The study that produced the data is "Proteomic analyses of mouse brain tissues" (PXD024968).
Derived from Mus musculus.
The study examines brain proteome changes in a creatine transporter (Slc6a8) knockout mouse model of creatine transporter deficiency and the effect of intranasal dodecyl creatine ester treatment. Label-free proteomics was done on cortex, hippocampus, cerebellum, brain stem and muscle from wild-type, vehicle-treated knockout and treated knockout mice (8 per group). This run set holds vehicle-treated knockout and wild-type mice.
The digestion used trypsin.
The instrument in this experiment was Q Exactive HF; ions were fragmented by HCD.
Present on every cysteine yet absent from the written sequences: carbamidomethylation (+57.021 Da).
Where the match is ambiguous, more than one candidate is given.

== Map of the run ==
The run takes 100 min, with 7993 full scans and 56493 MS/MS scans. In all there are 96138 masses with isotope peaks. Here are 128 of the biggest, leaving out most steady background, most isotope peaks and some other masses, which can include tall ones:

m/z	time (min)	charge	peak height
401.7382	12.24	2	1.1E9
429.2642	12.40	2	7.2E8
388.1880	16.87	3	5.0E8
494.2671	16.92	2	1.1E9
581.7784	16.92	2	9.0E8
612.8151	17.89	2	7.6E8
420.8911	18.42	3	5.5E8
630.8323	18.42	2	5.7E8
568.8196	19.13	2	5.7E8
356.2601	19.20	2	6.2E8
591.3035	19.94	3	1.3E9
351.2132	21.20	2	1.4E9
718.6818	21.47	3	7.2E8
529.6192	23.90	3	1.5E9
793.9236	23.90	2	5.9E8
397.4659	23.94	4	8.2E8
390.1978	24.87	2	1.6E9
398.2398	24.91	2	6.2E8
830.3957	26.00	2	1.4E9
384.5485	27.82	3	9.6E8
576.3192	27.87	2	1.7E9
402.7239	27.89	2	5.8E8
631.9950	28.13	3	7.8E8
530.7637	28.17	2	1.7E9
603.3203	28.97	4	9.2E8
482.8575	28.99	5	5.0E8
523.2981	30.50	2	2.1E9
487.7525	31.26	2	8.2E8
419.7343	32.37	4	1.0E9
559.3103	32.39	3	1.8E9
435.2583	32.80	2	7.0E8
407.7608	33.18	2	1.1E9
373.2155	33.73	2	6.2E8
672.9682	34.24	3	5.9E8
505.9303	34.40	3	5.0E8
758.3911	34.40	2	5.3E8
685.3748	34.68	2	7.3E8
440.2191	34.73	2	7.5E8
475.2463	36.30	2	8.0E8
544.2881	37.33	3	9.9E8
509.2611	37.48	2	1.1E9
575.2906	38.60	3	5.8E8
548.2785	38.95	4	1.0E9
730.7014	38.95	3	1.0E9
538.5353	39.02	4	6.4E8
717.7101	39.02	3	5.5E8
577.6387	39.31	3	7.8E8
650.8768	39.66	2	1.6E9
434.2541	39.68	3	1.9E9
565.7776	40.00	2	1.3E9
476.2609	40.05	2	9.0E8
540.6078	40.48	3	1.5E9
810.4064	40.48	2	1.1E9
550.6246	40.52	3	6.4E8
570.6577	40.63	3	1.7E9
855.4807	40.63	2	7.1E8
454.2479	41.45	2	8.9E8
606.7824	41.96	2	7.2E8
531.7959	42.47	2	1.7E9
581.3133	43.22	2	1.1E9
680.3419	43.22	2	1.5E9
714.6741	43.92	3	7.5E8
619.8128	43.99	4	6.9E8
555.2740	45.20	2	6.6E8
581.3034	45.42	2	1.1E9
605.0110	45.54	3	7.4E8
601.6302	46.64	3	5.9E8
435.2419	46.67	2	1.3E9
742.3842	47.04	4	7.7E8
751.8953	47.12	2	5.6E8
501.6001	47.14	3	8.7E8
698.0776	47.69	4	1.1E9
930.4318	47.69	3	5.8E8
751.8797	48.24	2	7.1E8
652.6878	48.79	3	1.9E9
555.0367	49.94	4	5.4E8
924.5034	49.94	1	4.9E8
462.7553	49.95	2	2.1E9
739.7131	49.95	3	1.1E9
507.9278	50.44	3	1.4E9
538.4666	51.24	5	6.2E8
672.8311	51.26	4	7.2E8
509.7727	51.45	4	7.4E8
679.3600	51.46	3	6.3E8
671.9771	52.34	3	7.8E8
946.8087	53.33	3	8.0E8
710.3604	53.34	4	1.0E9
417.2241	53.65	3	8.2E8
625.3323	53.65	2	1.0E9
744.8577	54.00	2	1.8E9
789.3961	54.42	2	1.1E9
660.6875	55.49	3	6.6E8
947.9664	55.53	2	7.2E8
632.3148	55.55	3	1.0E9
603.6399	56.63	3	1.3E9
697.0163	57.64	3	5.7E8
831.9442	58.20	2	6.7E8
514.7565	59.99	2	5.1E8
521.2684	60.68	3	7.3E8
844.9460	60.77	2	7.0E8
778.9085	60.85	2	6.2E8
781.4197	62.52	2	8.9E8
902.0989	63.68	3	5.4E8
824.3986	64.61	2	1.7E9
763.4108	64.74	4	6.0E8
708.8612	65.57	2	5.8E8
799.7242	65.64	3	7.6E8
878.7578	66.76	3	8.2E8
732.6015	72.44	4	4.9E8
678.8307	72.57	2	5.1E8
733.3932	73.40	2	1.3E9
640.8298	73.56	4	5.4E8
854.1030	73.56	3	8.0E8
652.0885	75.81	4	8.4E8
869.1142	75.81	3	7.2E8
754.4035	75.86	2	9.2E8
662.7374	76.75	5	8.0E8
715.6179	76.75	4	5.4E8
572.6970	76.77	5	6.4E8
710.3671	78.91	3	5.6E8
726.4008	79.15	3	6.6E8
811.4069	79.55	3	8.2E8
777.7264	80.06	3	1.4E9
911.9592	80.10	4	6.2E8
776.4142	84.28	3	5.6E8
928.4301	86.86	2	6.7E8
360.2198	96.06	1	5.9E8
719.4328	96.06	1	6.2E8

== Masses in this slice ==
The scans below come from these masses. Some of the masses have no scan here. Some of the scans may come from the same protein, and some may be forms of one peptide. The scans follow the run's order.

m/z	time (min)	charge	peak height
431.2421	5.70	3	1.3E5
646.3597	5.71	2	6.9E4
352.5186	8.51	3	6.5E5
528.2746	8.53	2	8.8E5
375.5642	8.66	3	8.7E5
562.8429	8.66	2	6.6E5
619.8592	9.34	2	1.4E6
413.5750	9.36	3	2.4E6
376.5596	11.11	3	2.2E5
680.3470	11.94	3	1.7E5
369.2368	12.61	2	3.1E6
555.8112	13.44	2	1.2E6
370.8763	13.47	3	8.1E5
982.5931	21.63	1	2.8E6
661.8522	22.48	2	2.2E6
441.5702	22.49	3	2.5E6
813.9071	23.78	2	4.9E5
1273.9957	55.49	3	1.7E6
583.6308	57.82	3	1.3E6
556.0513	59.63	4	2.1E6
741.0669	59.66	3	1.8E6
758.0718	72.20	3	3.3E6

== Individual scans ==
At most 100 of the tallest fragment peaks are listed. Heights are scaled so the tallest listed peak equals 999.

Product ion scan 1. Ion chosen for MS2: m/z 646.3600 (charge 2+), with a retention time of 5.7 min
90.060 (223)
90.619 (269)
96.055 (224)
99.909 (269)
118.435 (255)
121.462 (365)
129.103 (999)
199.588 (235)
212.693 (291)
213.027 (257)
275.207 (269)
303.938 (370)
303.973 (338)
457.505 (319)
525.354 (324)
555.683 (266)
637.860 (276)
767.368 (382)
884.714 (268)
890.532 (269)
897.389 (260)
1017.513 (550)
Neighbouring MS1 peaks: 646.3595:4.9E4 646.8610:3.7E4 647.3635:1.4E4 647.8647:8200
Assigned peaks:
* 275.21 = y2 +KK
* 525.35 = y4 +HI
* 890.53 = y7 +HID
* 767.37 = b7
* 1017.51 = b9 +HI
* 129.10 = y1-H2O
Proposed sequence: SGKEHIDHIKK
Confidence: fairly high, 90%
Also possible: none in contention

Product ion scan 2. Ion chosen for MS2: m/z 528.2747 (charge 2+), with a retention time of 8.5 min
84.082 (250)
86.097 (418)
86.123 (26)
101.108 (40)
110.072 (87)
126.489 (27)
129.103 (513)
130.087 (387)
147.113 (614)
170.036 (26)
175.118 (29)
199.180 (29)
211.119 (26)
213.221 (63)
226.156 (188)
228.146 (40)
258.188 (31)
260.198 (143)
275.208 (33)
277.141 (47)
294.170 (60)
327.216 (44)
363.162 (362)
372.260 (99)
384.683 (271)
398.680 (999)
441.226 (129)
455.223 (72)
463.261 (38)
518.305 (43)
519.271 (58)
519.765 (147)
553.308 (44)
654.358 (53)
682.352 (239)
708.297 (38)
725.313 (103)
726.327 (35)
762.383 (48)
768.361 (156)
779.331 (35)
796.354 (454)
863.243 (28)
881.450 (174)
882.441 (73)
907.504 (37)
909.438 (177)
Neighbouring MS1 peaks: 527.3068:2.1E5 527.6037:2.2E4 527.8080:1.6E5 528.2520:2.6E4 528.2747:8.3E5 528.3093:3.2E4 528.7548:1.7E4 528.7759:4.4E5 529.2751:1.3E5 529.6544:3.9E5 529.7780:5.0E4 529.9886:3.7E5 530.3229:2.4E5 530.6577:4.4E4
Assigned peaks:
* 147.11 = y1 +K
* 260.20 = y2 +I
* 762.38 = y7
* 294.17 = b2 +HR
* 725.31 = b6
* 363.16 = b6++
* 796.35 = b7 +A
* 398.68 = b7++
* 909.44 = b8 +I
* 455.22 = b8++
* 129.10 = y1-H2O
* 130.09 = y1-NH3
* 277.14 = b2-NH3
* 708.30 = b6-NH3
* 779.33 = b7-NH3
* 768.36 = a7
* 519.27 = precursor-H2O++
* 519.77 = precursor-NH3++
* 84.08 = imm K-NH3
* 86.10 = imm L/I
* 101.11 = imm K
* 110.07 = imm H
Proposed sequence: HREMGNAIK
Confidence: fairly high, 90%
Also possible: none in contention

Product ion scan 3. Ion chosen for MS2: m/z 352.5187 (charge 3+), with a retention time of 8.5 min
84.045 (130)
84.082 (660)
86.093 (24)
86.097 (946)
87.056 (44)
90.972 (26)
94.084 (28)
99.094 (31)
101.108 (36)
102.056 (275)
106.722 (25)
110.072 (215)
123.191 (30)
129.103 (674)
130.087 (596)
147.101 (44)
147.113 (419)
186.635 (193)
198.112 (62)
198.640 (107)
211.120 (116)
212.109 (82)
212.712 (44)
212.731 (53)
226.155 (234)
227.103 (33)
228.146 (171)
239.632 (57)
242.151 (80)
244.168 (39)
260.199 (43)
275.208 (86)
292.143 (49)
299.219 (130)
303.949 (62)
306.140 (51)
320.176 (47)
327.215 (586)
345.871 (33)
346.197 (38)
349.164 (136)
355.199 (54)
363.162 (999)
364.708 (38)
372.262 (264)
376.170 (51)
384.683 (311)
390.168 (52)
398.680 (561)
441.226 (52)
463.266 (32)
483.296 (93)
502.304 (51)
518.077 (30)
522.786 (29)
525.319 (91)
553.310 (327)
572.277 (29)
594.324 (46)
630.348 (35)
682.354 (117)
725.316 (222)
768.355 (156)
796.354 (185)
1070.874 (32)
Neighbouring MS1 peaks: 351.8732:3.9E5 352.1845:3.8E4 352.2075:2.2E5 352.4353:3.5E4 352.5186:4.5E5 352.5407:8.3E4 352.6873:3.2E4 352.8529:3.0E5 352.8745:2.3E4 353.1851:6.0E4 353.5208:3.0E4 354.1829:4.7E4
Same neutral mass as scan 2, at another charge and at about the same time. Recurring here: scan 2's b6, b6++, b7, b7++, y1 and y2.
Assigned peaks:
* 147.11 = y1 +K
* 260.20 = y2 +I
* 502.30 = y5 +GNA
* 212.11 = b3++ +HRE
* 306.14 = b5++ +MG
* 725.32 = b6 +N
* 363.16 = b6++
* 796.35 = b7 +A
* 398.68 = b7++
* 129.10 = y1-H2O
* 130.09 = y1-NH3
* 390.17 = b7-NH3++
* 768.36 = a7
* 84.05 = imm E-H2O
* 84.08 = imm K-NH3
* 86.10 = imm L/I
* 87.06 = imm N
* 101.11 = imm K
* 102.06 = imm E
* 110.07 = imm H
Proposed sequence: HREMGNAIK
Confidence: high, 99%
Also possible: none in contention
Another precursor seems to contribute: ARVPEEPKK, charge 3, m/z 351.87; its peaks: b2 228.15, y2 275.21, b3 327.22, y3 372.26, b5 553.31, y5 630.35, b6 682.35

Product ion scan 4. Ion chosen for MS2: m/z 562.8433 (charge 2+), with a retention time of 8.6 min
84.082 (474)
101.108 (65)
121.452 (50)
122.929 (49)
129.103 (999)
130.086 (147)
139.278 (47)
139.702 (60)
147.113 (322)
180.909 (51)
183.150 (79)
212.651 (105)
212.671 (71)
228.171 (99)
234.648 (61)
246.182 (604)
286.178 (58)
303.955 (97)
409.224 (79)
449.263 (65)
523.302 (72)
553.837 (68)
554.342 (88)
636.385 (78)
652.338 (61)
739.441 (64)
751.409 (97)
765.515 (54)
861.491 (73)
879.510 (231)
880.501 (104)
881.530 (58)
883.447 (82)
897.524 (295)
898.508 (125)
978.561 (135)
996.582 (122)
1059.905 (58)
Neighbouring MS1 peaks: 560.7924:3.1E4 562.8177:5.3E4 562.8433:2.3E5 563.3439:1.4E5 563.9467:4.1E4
Assigned peaks:
* 147.11 = y1 +K
* 246.18 = y2 +V
* 739.44 = y6
* 897.52 = y8 +SA
* 449.26 = y8++
* 996.58 = y9 +V
* 228.17 = b2 +KV
* 523.30 = b5 +SAH
* 636.39 = b6 +I
* 879.51 = b8 +KD
* 978.56 = b9 +V
* 129.10 = y1-H2O
* 130.09 = y1-NH3
* 880.50 = y8-NH3
* 861.49 = b8-H2O
* 101.11 = a1
* 553.84 = precursor-H2O++
* 409.22 = int SAHI
* 84.08 = imm K-NH3
* 554.34 = precursor-H2O++ M+1
Proposed sequence: KVSAHIKDVK
Confidence: high, 99%
Also possible: none in contention

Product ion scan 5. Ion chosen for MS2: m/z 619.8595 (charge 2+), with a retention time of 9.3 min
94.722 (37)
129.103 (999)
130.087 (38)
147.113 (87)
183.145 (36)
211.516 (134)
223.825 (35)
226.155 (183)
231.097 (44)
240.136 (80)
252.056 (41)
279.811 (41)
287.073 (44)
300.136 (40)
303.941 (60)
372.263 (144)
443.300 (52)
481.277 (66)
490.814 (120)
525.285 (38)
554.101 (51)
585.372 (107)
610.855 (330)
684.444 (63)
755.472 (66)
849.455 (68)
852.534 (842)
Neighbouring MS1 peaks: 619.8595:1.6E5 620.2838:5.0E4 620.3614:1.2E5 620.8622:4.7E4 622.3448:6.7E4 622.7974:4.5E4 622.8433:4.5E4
Assigned peaks:
* 147.11 = y1 +K
* 372.26 = y3 +PK
* 443.30 = y4 +A
* 585.37 = y6 +AA
* 684.44 = y7 +V
* 755.47 = y8 +A
* 852.53 = y9 +P
* 490.81 = y10++ +K
* 129.10 = y1-H2O
* 130.09 = y1-NH3
* 849.46 = b9-H2O
* 231.10 = a2
* 610.86 = precursor-H2O++
* 226.16 = int KP
* 240.14 = int AAP
* 481.28 = int PAVAAA
Proposed sequence: EEKPAVAAAPKK
Confidence: high, 99%
Also possible: none in contention

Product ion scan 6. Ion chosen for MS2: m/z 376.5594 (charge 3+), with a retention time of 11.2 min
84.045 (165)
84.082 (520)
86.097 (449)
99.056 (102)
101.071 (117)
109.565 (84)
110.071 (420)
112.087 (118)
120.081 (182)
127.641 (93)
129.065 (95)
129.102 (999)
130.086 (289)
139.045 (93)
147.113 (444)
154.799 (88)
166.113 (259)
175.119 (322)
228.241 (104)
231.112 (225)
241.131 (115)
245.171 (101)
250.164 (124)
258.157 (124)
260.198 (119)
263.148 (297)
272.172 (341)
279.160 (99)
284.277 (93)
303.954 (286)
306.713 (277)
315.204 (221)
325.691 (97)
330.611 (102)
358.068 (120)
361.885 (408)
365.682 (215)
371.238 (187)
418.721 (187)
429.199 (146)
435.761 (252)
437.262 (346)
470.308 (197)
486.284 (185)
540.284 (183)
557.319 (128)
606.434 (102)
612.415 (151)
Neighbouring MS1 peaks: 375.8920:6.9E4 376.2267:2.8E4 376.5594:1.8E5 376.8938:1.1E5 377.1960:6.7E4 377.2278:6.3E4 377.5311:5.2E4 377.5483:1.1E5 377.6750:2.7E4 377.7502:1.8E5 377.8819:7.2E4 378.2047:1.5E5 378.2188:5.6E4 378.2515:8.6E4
Assigned peaks:
* 175.12 = y1 +R
* 166.11 = y2++ +R
* 557.32 = y4 +PE
* 279.16 = y4++
* 435.76 = y7++ +IVT
* 258.16 = b2 +TR
* 371.24 = b3 +I
* 470.31 = b4 +V
* 540.28 = y4-NH3
* 241.13 = b2-NH3
* 84.05 = imm E-H2O
* 86.10 = imm L/I
* 112.09 = imm R-NH3
Proposed sequence: TRIVTPERR
Confidence: high, 99%
Also possible: none in contention

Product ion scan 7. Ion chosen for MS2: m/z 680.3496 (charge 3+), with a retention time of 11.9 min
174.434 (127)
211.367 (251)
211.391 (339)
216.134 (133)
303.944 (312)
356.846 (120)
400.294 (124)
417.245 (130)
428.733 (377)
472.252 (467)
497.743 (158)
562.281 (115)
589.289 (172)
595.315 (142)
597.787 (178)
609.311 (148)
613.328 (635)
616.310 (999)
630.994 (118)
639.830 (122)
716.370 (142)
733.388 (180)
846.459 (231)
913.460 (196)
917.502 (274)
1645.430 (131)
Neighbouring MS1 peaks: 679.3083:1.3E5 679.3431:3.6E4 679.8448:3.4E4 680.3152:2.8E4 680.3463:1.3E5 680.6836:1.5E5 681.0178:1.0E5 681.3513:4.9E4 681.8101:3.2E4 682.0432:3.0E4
Assigned peaks:
* 733.39 = y7
* 846.46 = y8 +L
* 917.50 = y9 +A
* 216.13 = b2 +SK
* 472.25 = b4 +QQ
* 609.31 = b5 +H
* 497.74 = b8++ +QEQ
* 716.37 = y7-NH3
Proposed sequence: SKQQHQEQQALQQSATAK
Confidence: fairly high, 90%
Also possible: none in contention

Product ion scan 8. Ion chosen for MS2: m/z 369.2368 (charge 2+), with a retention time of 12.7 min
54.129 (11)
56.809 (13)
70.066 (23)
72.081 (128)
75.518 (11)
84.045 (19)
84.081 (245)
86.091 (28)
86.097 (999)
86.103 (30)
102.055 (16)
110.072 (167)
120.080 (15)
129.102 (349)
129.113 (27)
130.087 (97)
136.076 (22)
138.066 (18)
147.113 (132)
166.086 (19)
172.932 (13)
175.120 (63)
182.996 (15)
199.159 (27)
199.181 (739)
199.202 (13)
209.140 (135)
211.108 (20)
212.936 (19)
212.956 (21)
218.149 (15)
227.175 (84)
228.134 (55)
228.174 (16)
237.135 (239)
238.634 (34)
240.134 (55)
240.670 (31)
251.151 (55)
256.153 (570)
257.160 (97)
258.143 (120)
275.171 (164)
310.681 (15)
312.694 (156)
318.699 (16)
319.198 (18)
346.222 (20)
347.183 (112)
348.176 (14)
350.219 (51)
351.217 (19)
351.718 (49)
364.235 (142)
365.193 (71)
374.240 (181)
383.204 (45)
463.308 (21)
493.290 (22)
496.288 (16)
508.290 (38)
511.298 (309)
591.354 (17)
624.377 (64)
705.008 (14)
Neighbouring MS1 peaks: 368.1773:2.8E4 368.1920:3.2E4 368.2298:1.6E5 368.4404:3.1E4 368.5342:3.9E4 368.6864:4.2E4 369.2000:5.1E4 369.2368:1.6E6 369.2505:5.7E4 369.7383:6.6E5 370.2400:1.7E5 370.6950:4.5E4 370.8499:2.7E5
Assigned peaks: none
Proposed sequence: no peptide assigned

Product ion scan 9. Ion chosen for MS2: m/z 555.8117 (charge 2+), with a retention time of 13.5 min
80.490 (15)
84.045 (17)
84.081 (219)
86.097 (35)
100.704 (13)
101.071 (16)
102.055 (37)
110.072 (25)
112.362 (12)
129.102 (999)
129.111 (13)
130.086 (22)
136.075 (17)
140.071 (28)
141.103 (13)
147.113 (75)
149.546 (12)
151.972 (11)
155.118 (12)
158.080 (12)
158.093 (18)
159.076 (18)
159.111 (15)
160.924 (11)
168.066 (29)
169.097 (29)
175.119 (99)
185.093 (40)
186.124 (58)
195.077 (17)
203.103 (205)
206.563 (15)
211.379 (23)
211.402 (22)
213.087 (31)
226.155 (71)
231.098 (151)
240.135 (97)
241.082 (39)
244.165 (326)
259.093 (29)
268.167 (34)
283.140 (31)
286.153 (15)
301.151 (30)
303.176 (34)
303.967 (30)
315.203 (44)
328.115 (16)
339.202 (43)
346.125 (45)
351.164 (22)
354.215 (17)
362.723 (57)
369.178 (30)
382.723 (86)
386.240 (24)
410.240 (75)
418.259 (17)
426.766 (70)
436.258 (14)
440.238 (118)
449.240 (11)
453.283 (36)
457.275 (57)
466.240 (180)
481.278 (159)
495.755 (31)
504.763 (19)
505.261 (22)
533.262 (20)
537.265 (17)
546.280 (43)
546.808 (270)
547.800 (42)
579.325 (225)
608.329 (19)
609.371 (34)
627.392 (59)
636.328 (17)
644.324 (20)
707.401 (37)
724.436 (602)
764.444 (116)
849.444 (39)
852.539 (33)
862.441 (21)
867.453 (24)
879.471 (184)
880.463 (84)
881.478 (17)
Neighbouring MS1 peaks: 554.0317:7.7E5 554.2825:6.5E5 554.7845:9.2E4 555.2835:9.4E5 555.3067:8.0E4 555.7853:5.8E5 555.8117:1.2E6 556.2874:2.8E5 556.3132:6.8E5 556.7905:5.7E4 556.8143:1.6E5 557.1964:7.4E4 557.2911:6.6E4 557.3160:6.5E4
Relative to scan 5, this peptide measures about 128.10 Da lighter. The peaks in common include scan 5's y1. Shifted by that mass, divided by the ion's charge: that scan's y3 to 244.17 (y2 here), y4 to 315.20 (y3 here), y6 to 457.28 (y5 here), y9 to 724.44 (y8 here), y10++ to 426.77 (y9++ here).
Assigned peaks:
* 147.11 = y1 +K
* 244.17 = y2 +P
* 315.20 = y3 +A
* 386.24 = y4 +A
* 457.28 = y5 +A
* 627.39 = y7 +AV
* 724.44 = y8 +P
* 362.72 = y8++
* 852.54 = y9 +K
* 426.77 = y9++
* 259.09 = b2 +EE
* 867.45 = b9
* 129.10 = y1-H2O
* 130.09 = y1-NH3
* 226.16 = y2-H2O
* 707.40 = y8-NH3
* 354.22 = y8-NH3++
* 418.26 = y9-NH3++
* 241.08 = b2-H2O
* 369.18 = b3-H2O
* 537.27 = b5-H2O
* 636.33 = b6-H2O
* 849.44 = b9-H2O
* 102.06 = a1
* 231.10 = a2
* 546.81 = precursor-H2O++
* 240.14 = int AAP
* 268.17 = int PAV
* 339.20 = int PAVA
* 410.24 = int PAVAA
* 481.28 = int PAVAAA
* 84.05 = imm E-H2O
* 84.08 = imm K-NH3
Proposed sequence: EEKPAVAAAPK
Confidence: high, 99%
Also possible: none in contention
Another precursor seems to contribute: TEDGKIYQR, charge 2, m/z 555.28; its peaks: y1 175.12, y2 303.18, b3 346.13, y3 466.24, y4 579.33, b6 644.32, y6 764.44, y7 879.47

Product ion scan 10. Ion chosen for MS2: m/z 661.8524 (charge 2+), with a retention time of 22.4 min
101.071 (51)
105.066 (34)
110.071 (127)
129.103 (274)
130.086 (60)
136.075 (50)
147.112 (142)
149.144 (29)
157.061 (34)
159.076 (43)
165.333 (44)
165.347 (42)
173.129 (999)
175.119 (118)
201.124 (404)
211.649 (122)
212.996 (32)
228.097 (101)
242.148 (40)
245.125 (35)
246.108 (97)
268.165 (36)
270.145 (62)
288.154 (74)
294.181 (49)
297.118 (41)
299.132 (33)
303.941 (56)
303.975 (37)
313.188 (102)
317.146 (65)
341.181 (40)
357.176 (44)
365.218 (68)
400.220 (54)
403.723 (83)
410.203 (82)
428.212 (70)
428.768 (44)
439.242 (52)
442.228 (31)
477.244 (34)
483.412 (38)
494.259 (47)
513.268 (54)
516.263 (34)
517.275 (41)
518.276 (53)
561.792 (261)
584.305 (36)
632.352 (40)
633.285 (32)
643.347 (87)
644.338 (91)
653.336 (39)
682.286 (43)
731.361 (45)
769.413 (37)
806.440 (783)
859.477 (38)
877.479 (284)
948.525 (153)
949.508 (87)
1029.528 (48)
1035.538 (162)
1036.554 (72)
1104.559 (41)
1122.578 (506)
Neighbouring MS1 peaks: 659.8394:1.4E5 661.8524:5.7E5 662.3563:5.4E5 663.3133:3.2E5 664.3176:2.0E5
Assigned peaks:
* 147.11 = y1 +K
* 294.18 = y2 +F
* 365.22 = y3 +A
* 494.26 = y4 +E
* 806.44 = y7 +PSK
* 403.72 = y7++
* 877.48 = y8 +A
* 439.24 = y8++
* 1035.54 = y10 +SA
* 518.28 = y10++
* 1122.58 = y11 +S
* 561.79 = y11++
* 201.12 = b2 +SI
* 288.15 = b3 +S
* 1029.53 = b11
* 129.10 = y1-H2O
* 130.09 = y1-NH3
* 1104.56 = y11-H2O
* 270.15 = b3-H2O
* 357.18 = b4-H2O
* 428.21 = b5-H2O
* 173.13 = a2
* 653.34 = precursor-NH3++
* 159.08 = int SA
* 228.10 = int SSA-H2O
* 246.11 = int SSA
* 313.19 = int PSK
* 317.15 = int SSAA
* 442.23 = int PSKE
* 513.27 = int PSKEA
Proposed sequence: SISSAAPSKEAFK
Confidence: high, 99%
Also possible: none in contention

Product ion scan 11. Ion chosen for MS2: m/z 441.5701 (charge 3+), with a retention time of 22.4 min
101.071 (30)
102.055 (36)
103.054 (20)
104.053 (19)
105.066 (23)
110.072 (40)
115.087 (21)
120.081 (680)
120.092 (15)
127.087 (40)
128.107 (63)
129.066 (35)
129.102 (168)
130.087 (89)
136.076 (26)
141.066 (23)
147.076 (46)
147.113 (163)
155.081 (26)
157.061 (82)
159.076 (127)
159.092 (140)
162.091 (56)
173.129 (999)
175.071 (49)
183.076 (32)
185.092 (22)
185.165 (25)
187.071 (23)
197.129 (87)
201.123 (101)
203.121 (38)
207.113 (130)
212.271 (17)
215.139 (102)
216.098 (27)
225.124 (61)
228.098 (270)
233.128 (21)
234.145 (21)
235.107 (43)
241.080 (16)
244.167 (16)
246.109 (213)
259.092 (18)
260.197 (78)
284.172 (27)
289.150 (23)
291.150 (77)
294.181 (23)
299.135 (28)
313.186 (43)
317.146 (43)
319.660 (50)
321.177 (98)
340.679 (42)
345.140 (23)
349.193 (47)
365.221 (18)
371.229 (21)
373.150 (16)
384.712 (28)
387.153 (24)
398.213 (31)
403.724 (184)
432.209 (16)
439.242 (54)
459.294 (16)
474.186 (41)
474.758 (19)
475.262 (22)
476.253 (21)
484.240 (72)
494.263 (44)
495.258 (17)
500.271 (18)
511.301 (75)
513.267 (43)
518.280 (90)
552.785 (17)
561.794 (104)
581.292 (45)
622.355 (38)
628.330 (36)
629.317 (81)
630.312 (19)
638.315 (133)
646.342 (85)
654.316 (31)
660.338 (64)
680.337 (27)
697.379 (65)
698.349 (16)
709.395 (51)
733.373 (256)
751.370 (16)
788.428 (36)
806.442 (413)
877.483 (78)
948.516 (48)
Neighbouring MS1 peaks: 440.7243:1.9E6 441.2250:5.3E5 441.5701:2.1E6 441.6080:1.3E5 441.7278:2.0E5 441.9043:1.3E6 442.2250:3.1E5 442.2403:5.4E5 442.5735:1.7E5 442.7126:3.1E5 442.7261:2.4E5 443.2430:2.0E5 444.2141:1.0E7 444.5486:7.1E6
Same neutral mass as scan 10, in a different charge state and at about the same time. Recurring here: scan 10's y3, y4, y7, y7++, y8, y8++, y10++ and y11++.
Assigned peaks:
* 147.11 = y1 +K
* 294.18 = y2 +F
* 365.22 = y3 +A
* 494.26 = y4 +E
* 622.36 = y5 +K
* 709.40 = y6 +S
* 806.44 = y7 +P
* 403.72 = y7++
* 877.48 = y8 +A
* 439.24 = y8++
* 948.52 = y9 +A
* 474.76 = y9++
* 518.28 = y10++ +S
* 561.79 = y11++ +S
* 201.12 = b2 +SI
* 129.10 = y1-H2O
* 130.09 = y1-NH3
* 476.25 = y4-H2O
* 788.43 = y7-H2O
* 552.79 = y11-H2O++
* 173.13 = a2
* 141.07 = int SA-H2O
* 147.08 = int SS-CO
* 157.06 = int SS-H2O
* 159.08 = int SA
* 175.07 = int SS
* 185.09 = int PS
* 228.10 = int SSA-H2O
* 246.11 = int SSA
* 313.19 = int PSK
* 317.15 = int SSAA
* 513.27 = int PSKEA
* 660.34 = int PSKEAF
* 102.06 = imm E
* 120.08 = imm F
* 475.26 = y9++ M+1
Proposed sequence: SISSAAPSKEAFK
Confidence: high, 99%
Also possible: none in contention
Another precursor seems to contribute: ELGPYSSK, charge 2, m/z 440.72; its peaks: y2 234.15, y3 321.18, y4 484.24, y5 581.29, y6 638.32

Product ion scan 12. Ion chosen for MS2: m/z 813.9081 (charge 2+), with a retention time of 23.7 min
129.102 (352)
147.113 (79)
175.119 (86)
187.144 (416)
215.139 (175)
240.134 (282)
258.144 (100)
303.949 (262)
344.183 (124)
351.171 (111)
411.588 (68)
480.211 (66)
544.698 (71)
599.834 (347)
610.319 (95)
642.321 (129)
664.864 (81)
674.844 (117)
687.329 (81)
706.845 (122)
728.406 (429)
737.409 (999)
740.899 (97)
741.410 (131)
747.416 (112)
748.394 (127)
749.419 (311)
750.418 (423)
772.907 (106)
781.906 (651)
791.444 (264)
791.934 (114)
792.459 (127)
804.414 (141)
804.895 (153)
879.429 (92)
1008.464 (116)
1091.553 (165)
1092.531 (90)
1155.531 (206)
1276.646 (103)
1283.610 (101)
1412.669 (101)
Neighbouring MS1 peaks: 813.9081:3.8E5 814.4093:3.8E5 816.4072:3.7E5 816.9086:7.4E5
Assigned peaks:
* 147.11 = y1 +K
* 351.17 = y3 +M[Oxidation]G
* 480.21 = y4 +E
* 879.43 = y8
* 1008.46 = y9 +E
* 1155.53 = y10 +F
* 1283.61 = y11 +K
* 642.32 = y11++
* 1412.67 = y12 +E
* 706.85 = y12++
* 215.14 = b2 +TI
* 344.18 = b3 +E
* 748.39 = b6 +KFE
* 1276.65 = b11
* 129.10 = y1-H2O
* 687.33 = y7-CH4SO
* 610.32 = y11-CH4SO++
* 674.84 = y12-CH4SO++
* 187.14 = a2
* 781.91 = precursor-CH4SO++
* 804.90 = precursor-H2O++
Proposed sequence: TIEKFEKEAAEM[Oxidation]GK
Confidence: high, 99%
Also possible: none in contention

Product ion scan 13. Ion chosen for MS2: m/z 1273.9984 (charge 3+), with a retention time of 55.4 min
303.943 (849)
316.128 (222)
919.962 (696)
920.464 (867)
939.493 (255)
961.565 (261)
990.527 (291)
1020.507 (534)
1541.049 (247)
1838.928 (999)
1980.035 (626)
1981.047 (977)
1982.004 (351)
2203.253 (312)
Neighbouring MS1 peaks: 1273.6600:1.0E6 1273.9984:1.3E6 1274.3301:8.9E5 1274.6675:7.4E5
Assigned peaks:
* 920.46 = y8
Proposed sequence: ATAAAAAAAAAASVASASSSSTAGSPTVLTKKAVVEISTSER
Confidence: very low, 35%
Also possible: none in contention

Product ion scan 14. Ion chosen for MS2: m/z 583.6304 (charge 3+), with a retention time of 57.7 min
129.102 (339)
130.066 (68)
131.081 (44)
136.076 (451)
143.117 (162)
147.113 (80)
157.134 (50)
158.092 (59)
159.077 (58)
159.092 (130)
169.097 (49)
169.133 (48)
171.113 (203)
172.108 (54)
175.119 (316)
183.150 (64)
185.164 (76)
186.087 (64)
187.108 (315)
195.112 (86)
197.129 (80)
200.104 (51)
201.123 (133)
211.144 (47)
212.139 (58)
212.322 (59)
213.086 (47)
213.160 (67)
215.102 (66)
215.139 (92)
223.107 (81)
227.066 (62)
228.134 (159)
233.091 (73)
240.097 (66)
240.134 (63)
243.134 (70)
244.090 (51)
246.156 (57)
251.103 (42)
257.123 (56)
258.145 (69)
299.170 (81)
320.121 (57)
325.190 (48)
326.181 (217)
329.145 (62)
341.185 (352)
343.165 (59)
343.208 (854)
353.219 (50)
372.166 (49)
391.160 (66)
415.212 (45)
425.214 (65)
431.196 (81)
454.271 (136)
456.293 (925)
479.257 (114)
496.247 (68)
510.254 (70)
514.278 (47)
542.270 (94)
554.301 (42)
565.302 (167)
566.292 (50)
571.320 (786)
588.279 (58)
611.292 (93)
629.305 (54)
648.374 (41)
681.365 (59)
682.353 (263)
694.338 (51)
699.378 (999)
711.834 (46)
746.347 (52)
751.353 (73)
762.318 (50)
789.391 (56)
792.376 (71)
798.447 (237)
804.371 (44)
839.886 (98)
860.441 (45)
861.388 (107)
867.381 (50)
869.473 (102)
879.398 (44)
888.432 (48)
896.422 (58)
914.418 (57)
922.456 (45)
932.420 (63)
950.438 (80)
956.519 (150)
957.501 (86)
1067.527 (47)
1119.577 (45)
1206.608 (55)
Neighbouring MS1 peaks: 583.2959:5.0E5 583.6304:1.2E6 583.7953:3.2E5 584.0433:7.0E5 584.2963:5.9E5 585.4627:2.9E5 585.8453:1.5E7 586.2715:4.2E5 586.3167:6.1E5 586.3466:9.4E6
Assigned peaks: none
Proposed sequence: unassigned

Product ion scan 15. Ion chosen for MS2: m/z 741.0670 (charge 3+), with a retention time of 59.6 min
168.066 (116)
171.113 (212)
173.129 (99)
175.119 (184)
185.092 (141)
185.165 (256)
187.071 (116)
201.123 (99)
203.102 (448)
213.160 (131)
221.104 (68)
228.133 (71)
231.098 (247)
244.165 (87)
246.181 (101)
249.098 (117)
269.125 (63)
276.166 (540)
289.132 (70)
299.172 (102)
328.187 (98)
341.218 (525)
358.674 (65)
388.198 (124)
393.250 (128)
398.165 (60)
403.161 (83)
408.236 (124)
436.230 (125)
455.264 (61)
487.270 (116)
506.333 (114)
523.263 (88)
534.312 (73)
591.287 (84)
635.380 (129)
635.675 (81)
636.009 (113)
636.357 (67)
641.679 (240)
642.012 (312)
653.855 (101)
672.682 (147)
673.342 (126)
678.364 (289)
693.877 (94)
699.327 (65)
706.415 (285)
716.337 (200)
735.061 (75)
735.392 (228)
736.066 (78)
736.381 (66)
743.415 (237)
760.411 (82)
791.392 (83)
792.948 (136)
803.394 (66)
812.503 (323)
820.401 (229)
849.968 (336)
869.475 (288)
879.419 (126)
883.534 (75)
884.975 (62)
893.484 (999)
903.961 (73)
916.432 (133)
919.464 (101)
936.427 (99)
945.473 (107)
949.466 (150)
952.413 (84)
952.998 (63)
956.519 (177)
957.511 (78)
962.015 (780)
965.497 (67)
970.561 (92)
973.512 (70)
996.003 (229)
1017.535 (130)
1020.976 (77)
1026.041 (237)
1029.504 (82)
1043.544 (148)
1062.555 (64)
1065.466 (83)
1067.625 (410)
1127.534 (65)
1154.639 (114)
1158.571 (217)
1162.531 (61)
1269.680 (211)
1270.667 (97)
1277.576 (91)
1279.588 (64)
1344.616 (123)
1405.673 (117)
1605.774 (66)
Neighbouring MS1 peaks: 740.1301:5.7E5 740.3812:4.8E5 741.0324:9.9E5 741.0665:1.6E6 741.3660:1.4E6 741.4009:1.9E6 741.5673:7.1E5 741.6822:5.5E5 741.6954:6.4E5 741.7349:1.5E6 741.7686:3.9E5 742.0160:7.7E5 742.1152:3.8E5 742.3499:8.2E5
Assigned peaks:
* 175.12 = y1 +R
* 276.17 = y2 +T
* 591.29 = y4 +WE
* 693.88 = y11++
* 743.42 = y12++ +V
* 792.95 = y13++ +V
* 849.97 = y14++ +N
* 893.48 = y15++ +S
* 962.02 = y16++ +H
* 641.68 = y16+++
* 1026.04 = y17++ +Q
* 171.11 = b2 +AV
* 299.17 = b3 +Q
* 436.23 = b4 +H
* 523.26 = b5 +S
* 736.38 = b7 +NV
* 973.51 = b17++
* 916.43 = y7-NH3
* 1029.50 = y8-NH3
* 884.98 = y15-NH3++
* 953.00 = y16-H2O++
* 1017.54 = y17-NH3++
* 636.36 = b12-NH3++
* 408.24 = a4
* 735.06 = precursor-H2O+++
* 735.39 = precursor-NH3+++
* 341.22 = int INL
* 642.01 = y16+++ M+1
Proposed sequence: AVQHSNVVINLIGREWETR
Confidence: high, 99%
Also possible: none in contention
Another precursor seems to contribute: CKVVNDYGEDSSYAELFVK, charge 3, m/z 741.68; its peaks: y2 246.18, b2 289.13, b3 388.20, y3 393.25, b4 487.27, y4 506.33, y5 635.38, y6 706.42, b6 716.34, y7 869.48, b8 936.43, y9 1043.54, b9 1065.47, y10 1158.57

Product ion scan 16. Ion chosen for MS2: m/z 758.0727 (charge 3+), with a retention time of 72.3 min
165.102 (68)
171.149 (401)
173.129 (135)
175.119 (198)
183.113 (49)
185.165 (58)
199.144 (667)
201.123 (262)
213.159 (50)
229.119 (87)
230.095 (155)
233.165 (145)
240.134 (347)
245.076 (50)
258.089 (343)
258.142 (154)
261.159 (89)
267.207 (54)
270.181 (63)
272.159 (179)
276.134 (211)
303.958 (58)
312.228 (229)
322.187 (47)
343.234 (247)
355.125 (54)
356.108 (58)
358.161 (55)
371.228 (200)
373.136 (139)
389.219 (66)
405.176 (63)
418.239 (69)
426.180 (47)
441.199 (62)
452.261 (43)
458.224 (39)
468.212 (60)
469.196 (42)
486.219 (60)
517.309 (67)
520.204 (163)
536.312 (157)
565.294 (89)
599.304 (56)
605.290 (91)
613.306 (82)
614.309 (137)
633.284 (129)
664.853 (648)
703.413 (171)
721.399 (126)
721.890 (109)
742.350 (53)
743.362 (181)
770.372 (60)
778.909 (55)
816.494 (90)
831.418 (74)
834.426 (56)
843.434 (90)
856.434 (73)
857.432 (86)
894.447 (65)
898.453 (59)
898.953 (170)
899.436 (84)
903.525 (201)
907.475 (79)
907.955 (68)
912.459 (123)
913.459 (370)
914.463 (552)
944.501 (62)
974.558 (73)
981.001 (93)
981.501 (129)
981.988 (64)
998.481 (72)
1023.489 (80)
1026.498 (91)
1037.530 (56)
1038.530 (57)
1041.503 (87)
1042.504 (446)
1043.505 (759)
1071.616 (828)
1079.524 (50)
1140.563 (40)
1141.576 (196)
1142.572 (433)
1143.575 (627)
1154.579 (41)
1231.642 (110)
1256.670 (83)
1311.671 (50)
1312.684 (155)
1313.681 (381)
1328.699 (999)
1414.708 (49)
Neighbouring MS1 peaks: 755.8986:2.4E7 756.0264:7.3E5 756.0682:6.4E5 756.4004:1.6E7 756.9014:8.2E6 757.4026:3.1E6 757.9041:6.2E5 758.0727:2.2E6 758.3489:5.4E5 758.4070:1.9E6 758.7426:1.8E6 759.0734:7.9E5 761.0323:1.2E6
Assigned peaks:
* 175.12 = y1 +R
* 418.24 = y3 +KD
* 517.31 = y4 +V
* 703.41 = y6 +SV
* 816.49 = y7 +L
* 903.53 = y8 +S
* 452.26 = y8++
* 974.56 = y9 +A
* 1071.62 = y10 +P
* 536.31 = y10++
* 1231.64 = y11 +C
* 1328.70 = y12 +P
* 664.85 = y12++
* 721.40 = y13++ +I
* 778.91 = y14++ +D
* 843.43 = y15++ +E
* 907.48 = y16++ +Q
* 981.00 = y17++ +F
* 1037.53 = y18++ +I
* 199.14 = b2 +VV
* 312.23 = b3 +I
* 831.42 = b7
* 944.50 = b8 +I
* 1311.67 = y12-NH3
* 834.43 = y15-H2O++
* 898.45 = y16-H2O++
* 898.95 = y16-NH3++
* 171.15 = a2
* 272.16 = int ASL
* 355.13 = int QED-H2O
* 358.16 = int EDI
* 373.14 = int QED
* 389.22 = int IFQ
* 405.18 = int FQE
* 426.18 = int PCPA
* 486.22 = int QEDI
* 520.20 = int FQED
* 981.50 = y17++ M+1
Proposed sequence: VVIFQEDIPCPASLSVVKDR
Confidence: high, 99%
Also possible: none in contention

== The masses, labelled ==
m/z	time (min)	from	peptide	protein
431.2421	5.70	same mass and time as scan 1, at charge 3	SGKEHIDHIKK	Cavin4
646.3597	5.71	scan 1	SGKEHIDHIKK	Cavin4
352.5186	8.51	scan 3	HREMGNAIK	Cavin4
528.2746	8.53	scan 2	HREMGNAIK	Cavin4
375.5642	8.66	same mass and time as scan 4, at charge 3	KVSAHIKDVK	Cavin4
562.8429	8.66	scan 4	KVSAHIKDVK	Cavin4
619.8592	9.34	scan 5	EEKPAVAAAPKK	Cryab
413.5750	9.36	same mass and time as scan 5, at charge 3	EEKPAVAAAPKK	Cryab
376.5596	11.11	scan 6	TRIVTPERR	Cavin4
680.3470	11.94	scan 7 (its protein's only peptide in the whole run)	SKQQHQEQQALQQSATAK	Eea1 (rests on one peptide)
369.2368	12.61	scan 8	unlabelled	-
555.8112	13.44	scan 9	EEKPAVAAAPK	Cryab
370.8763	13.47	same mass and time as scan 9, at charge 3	EEKPAVAAAPK	Cryab
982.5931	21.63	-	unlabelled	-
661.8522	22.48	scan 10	SISSAAPSKEAFK	Cavin4
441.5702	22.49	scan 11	SISSAAPSKEAFK	Cavin4
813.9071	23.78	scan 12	TIEKFEKEAAEM[Oxidation]GK	Eef1a2 (or a close relative)
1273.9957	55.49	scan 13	ATAAAAAAAAAASVASASSSSTAGSPTVLTKKAVVEISTSER (only a guess)	-
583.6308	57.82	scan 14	unlabelled	-
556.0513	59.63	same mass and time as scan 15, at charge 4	AVQHSNVVINLIGREWETR	Ndufa9
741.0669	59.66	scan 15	AVQHSNVVINLIGREWETR	Ndufa9
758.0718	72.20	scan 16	VVIFQEDIPCPASLSVVKDR	Cavin4

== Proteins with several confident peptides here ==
- Scans 1, 2, 3, 4, 6, 10, 11 and 16: 6 peptides of Caveolae-associated protein 4 (Cavin4, A2AMM0). These scans cover residues 58-66, 95-104, 132-151, 189-199, 222-230 and 257-269 of its 362 residues.
- Scans 5 and 9: 2 peptides of Alpha-crystallin B chain (Cryab, P23927). These scans cover residues 164-175 of its 175 residues.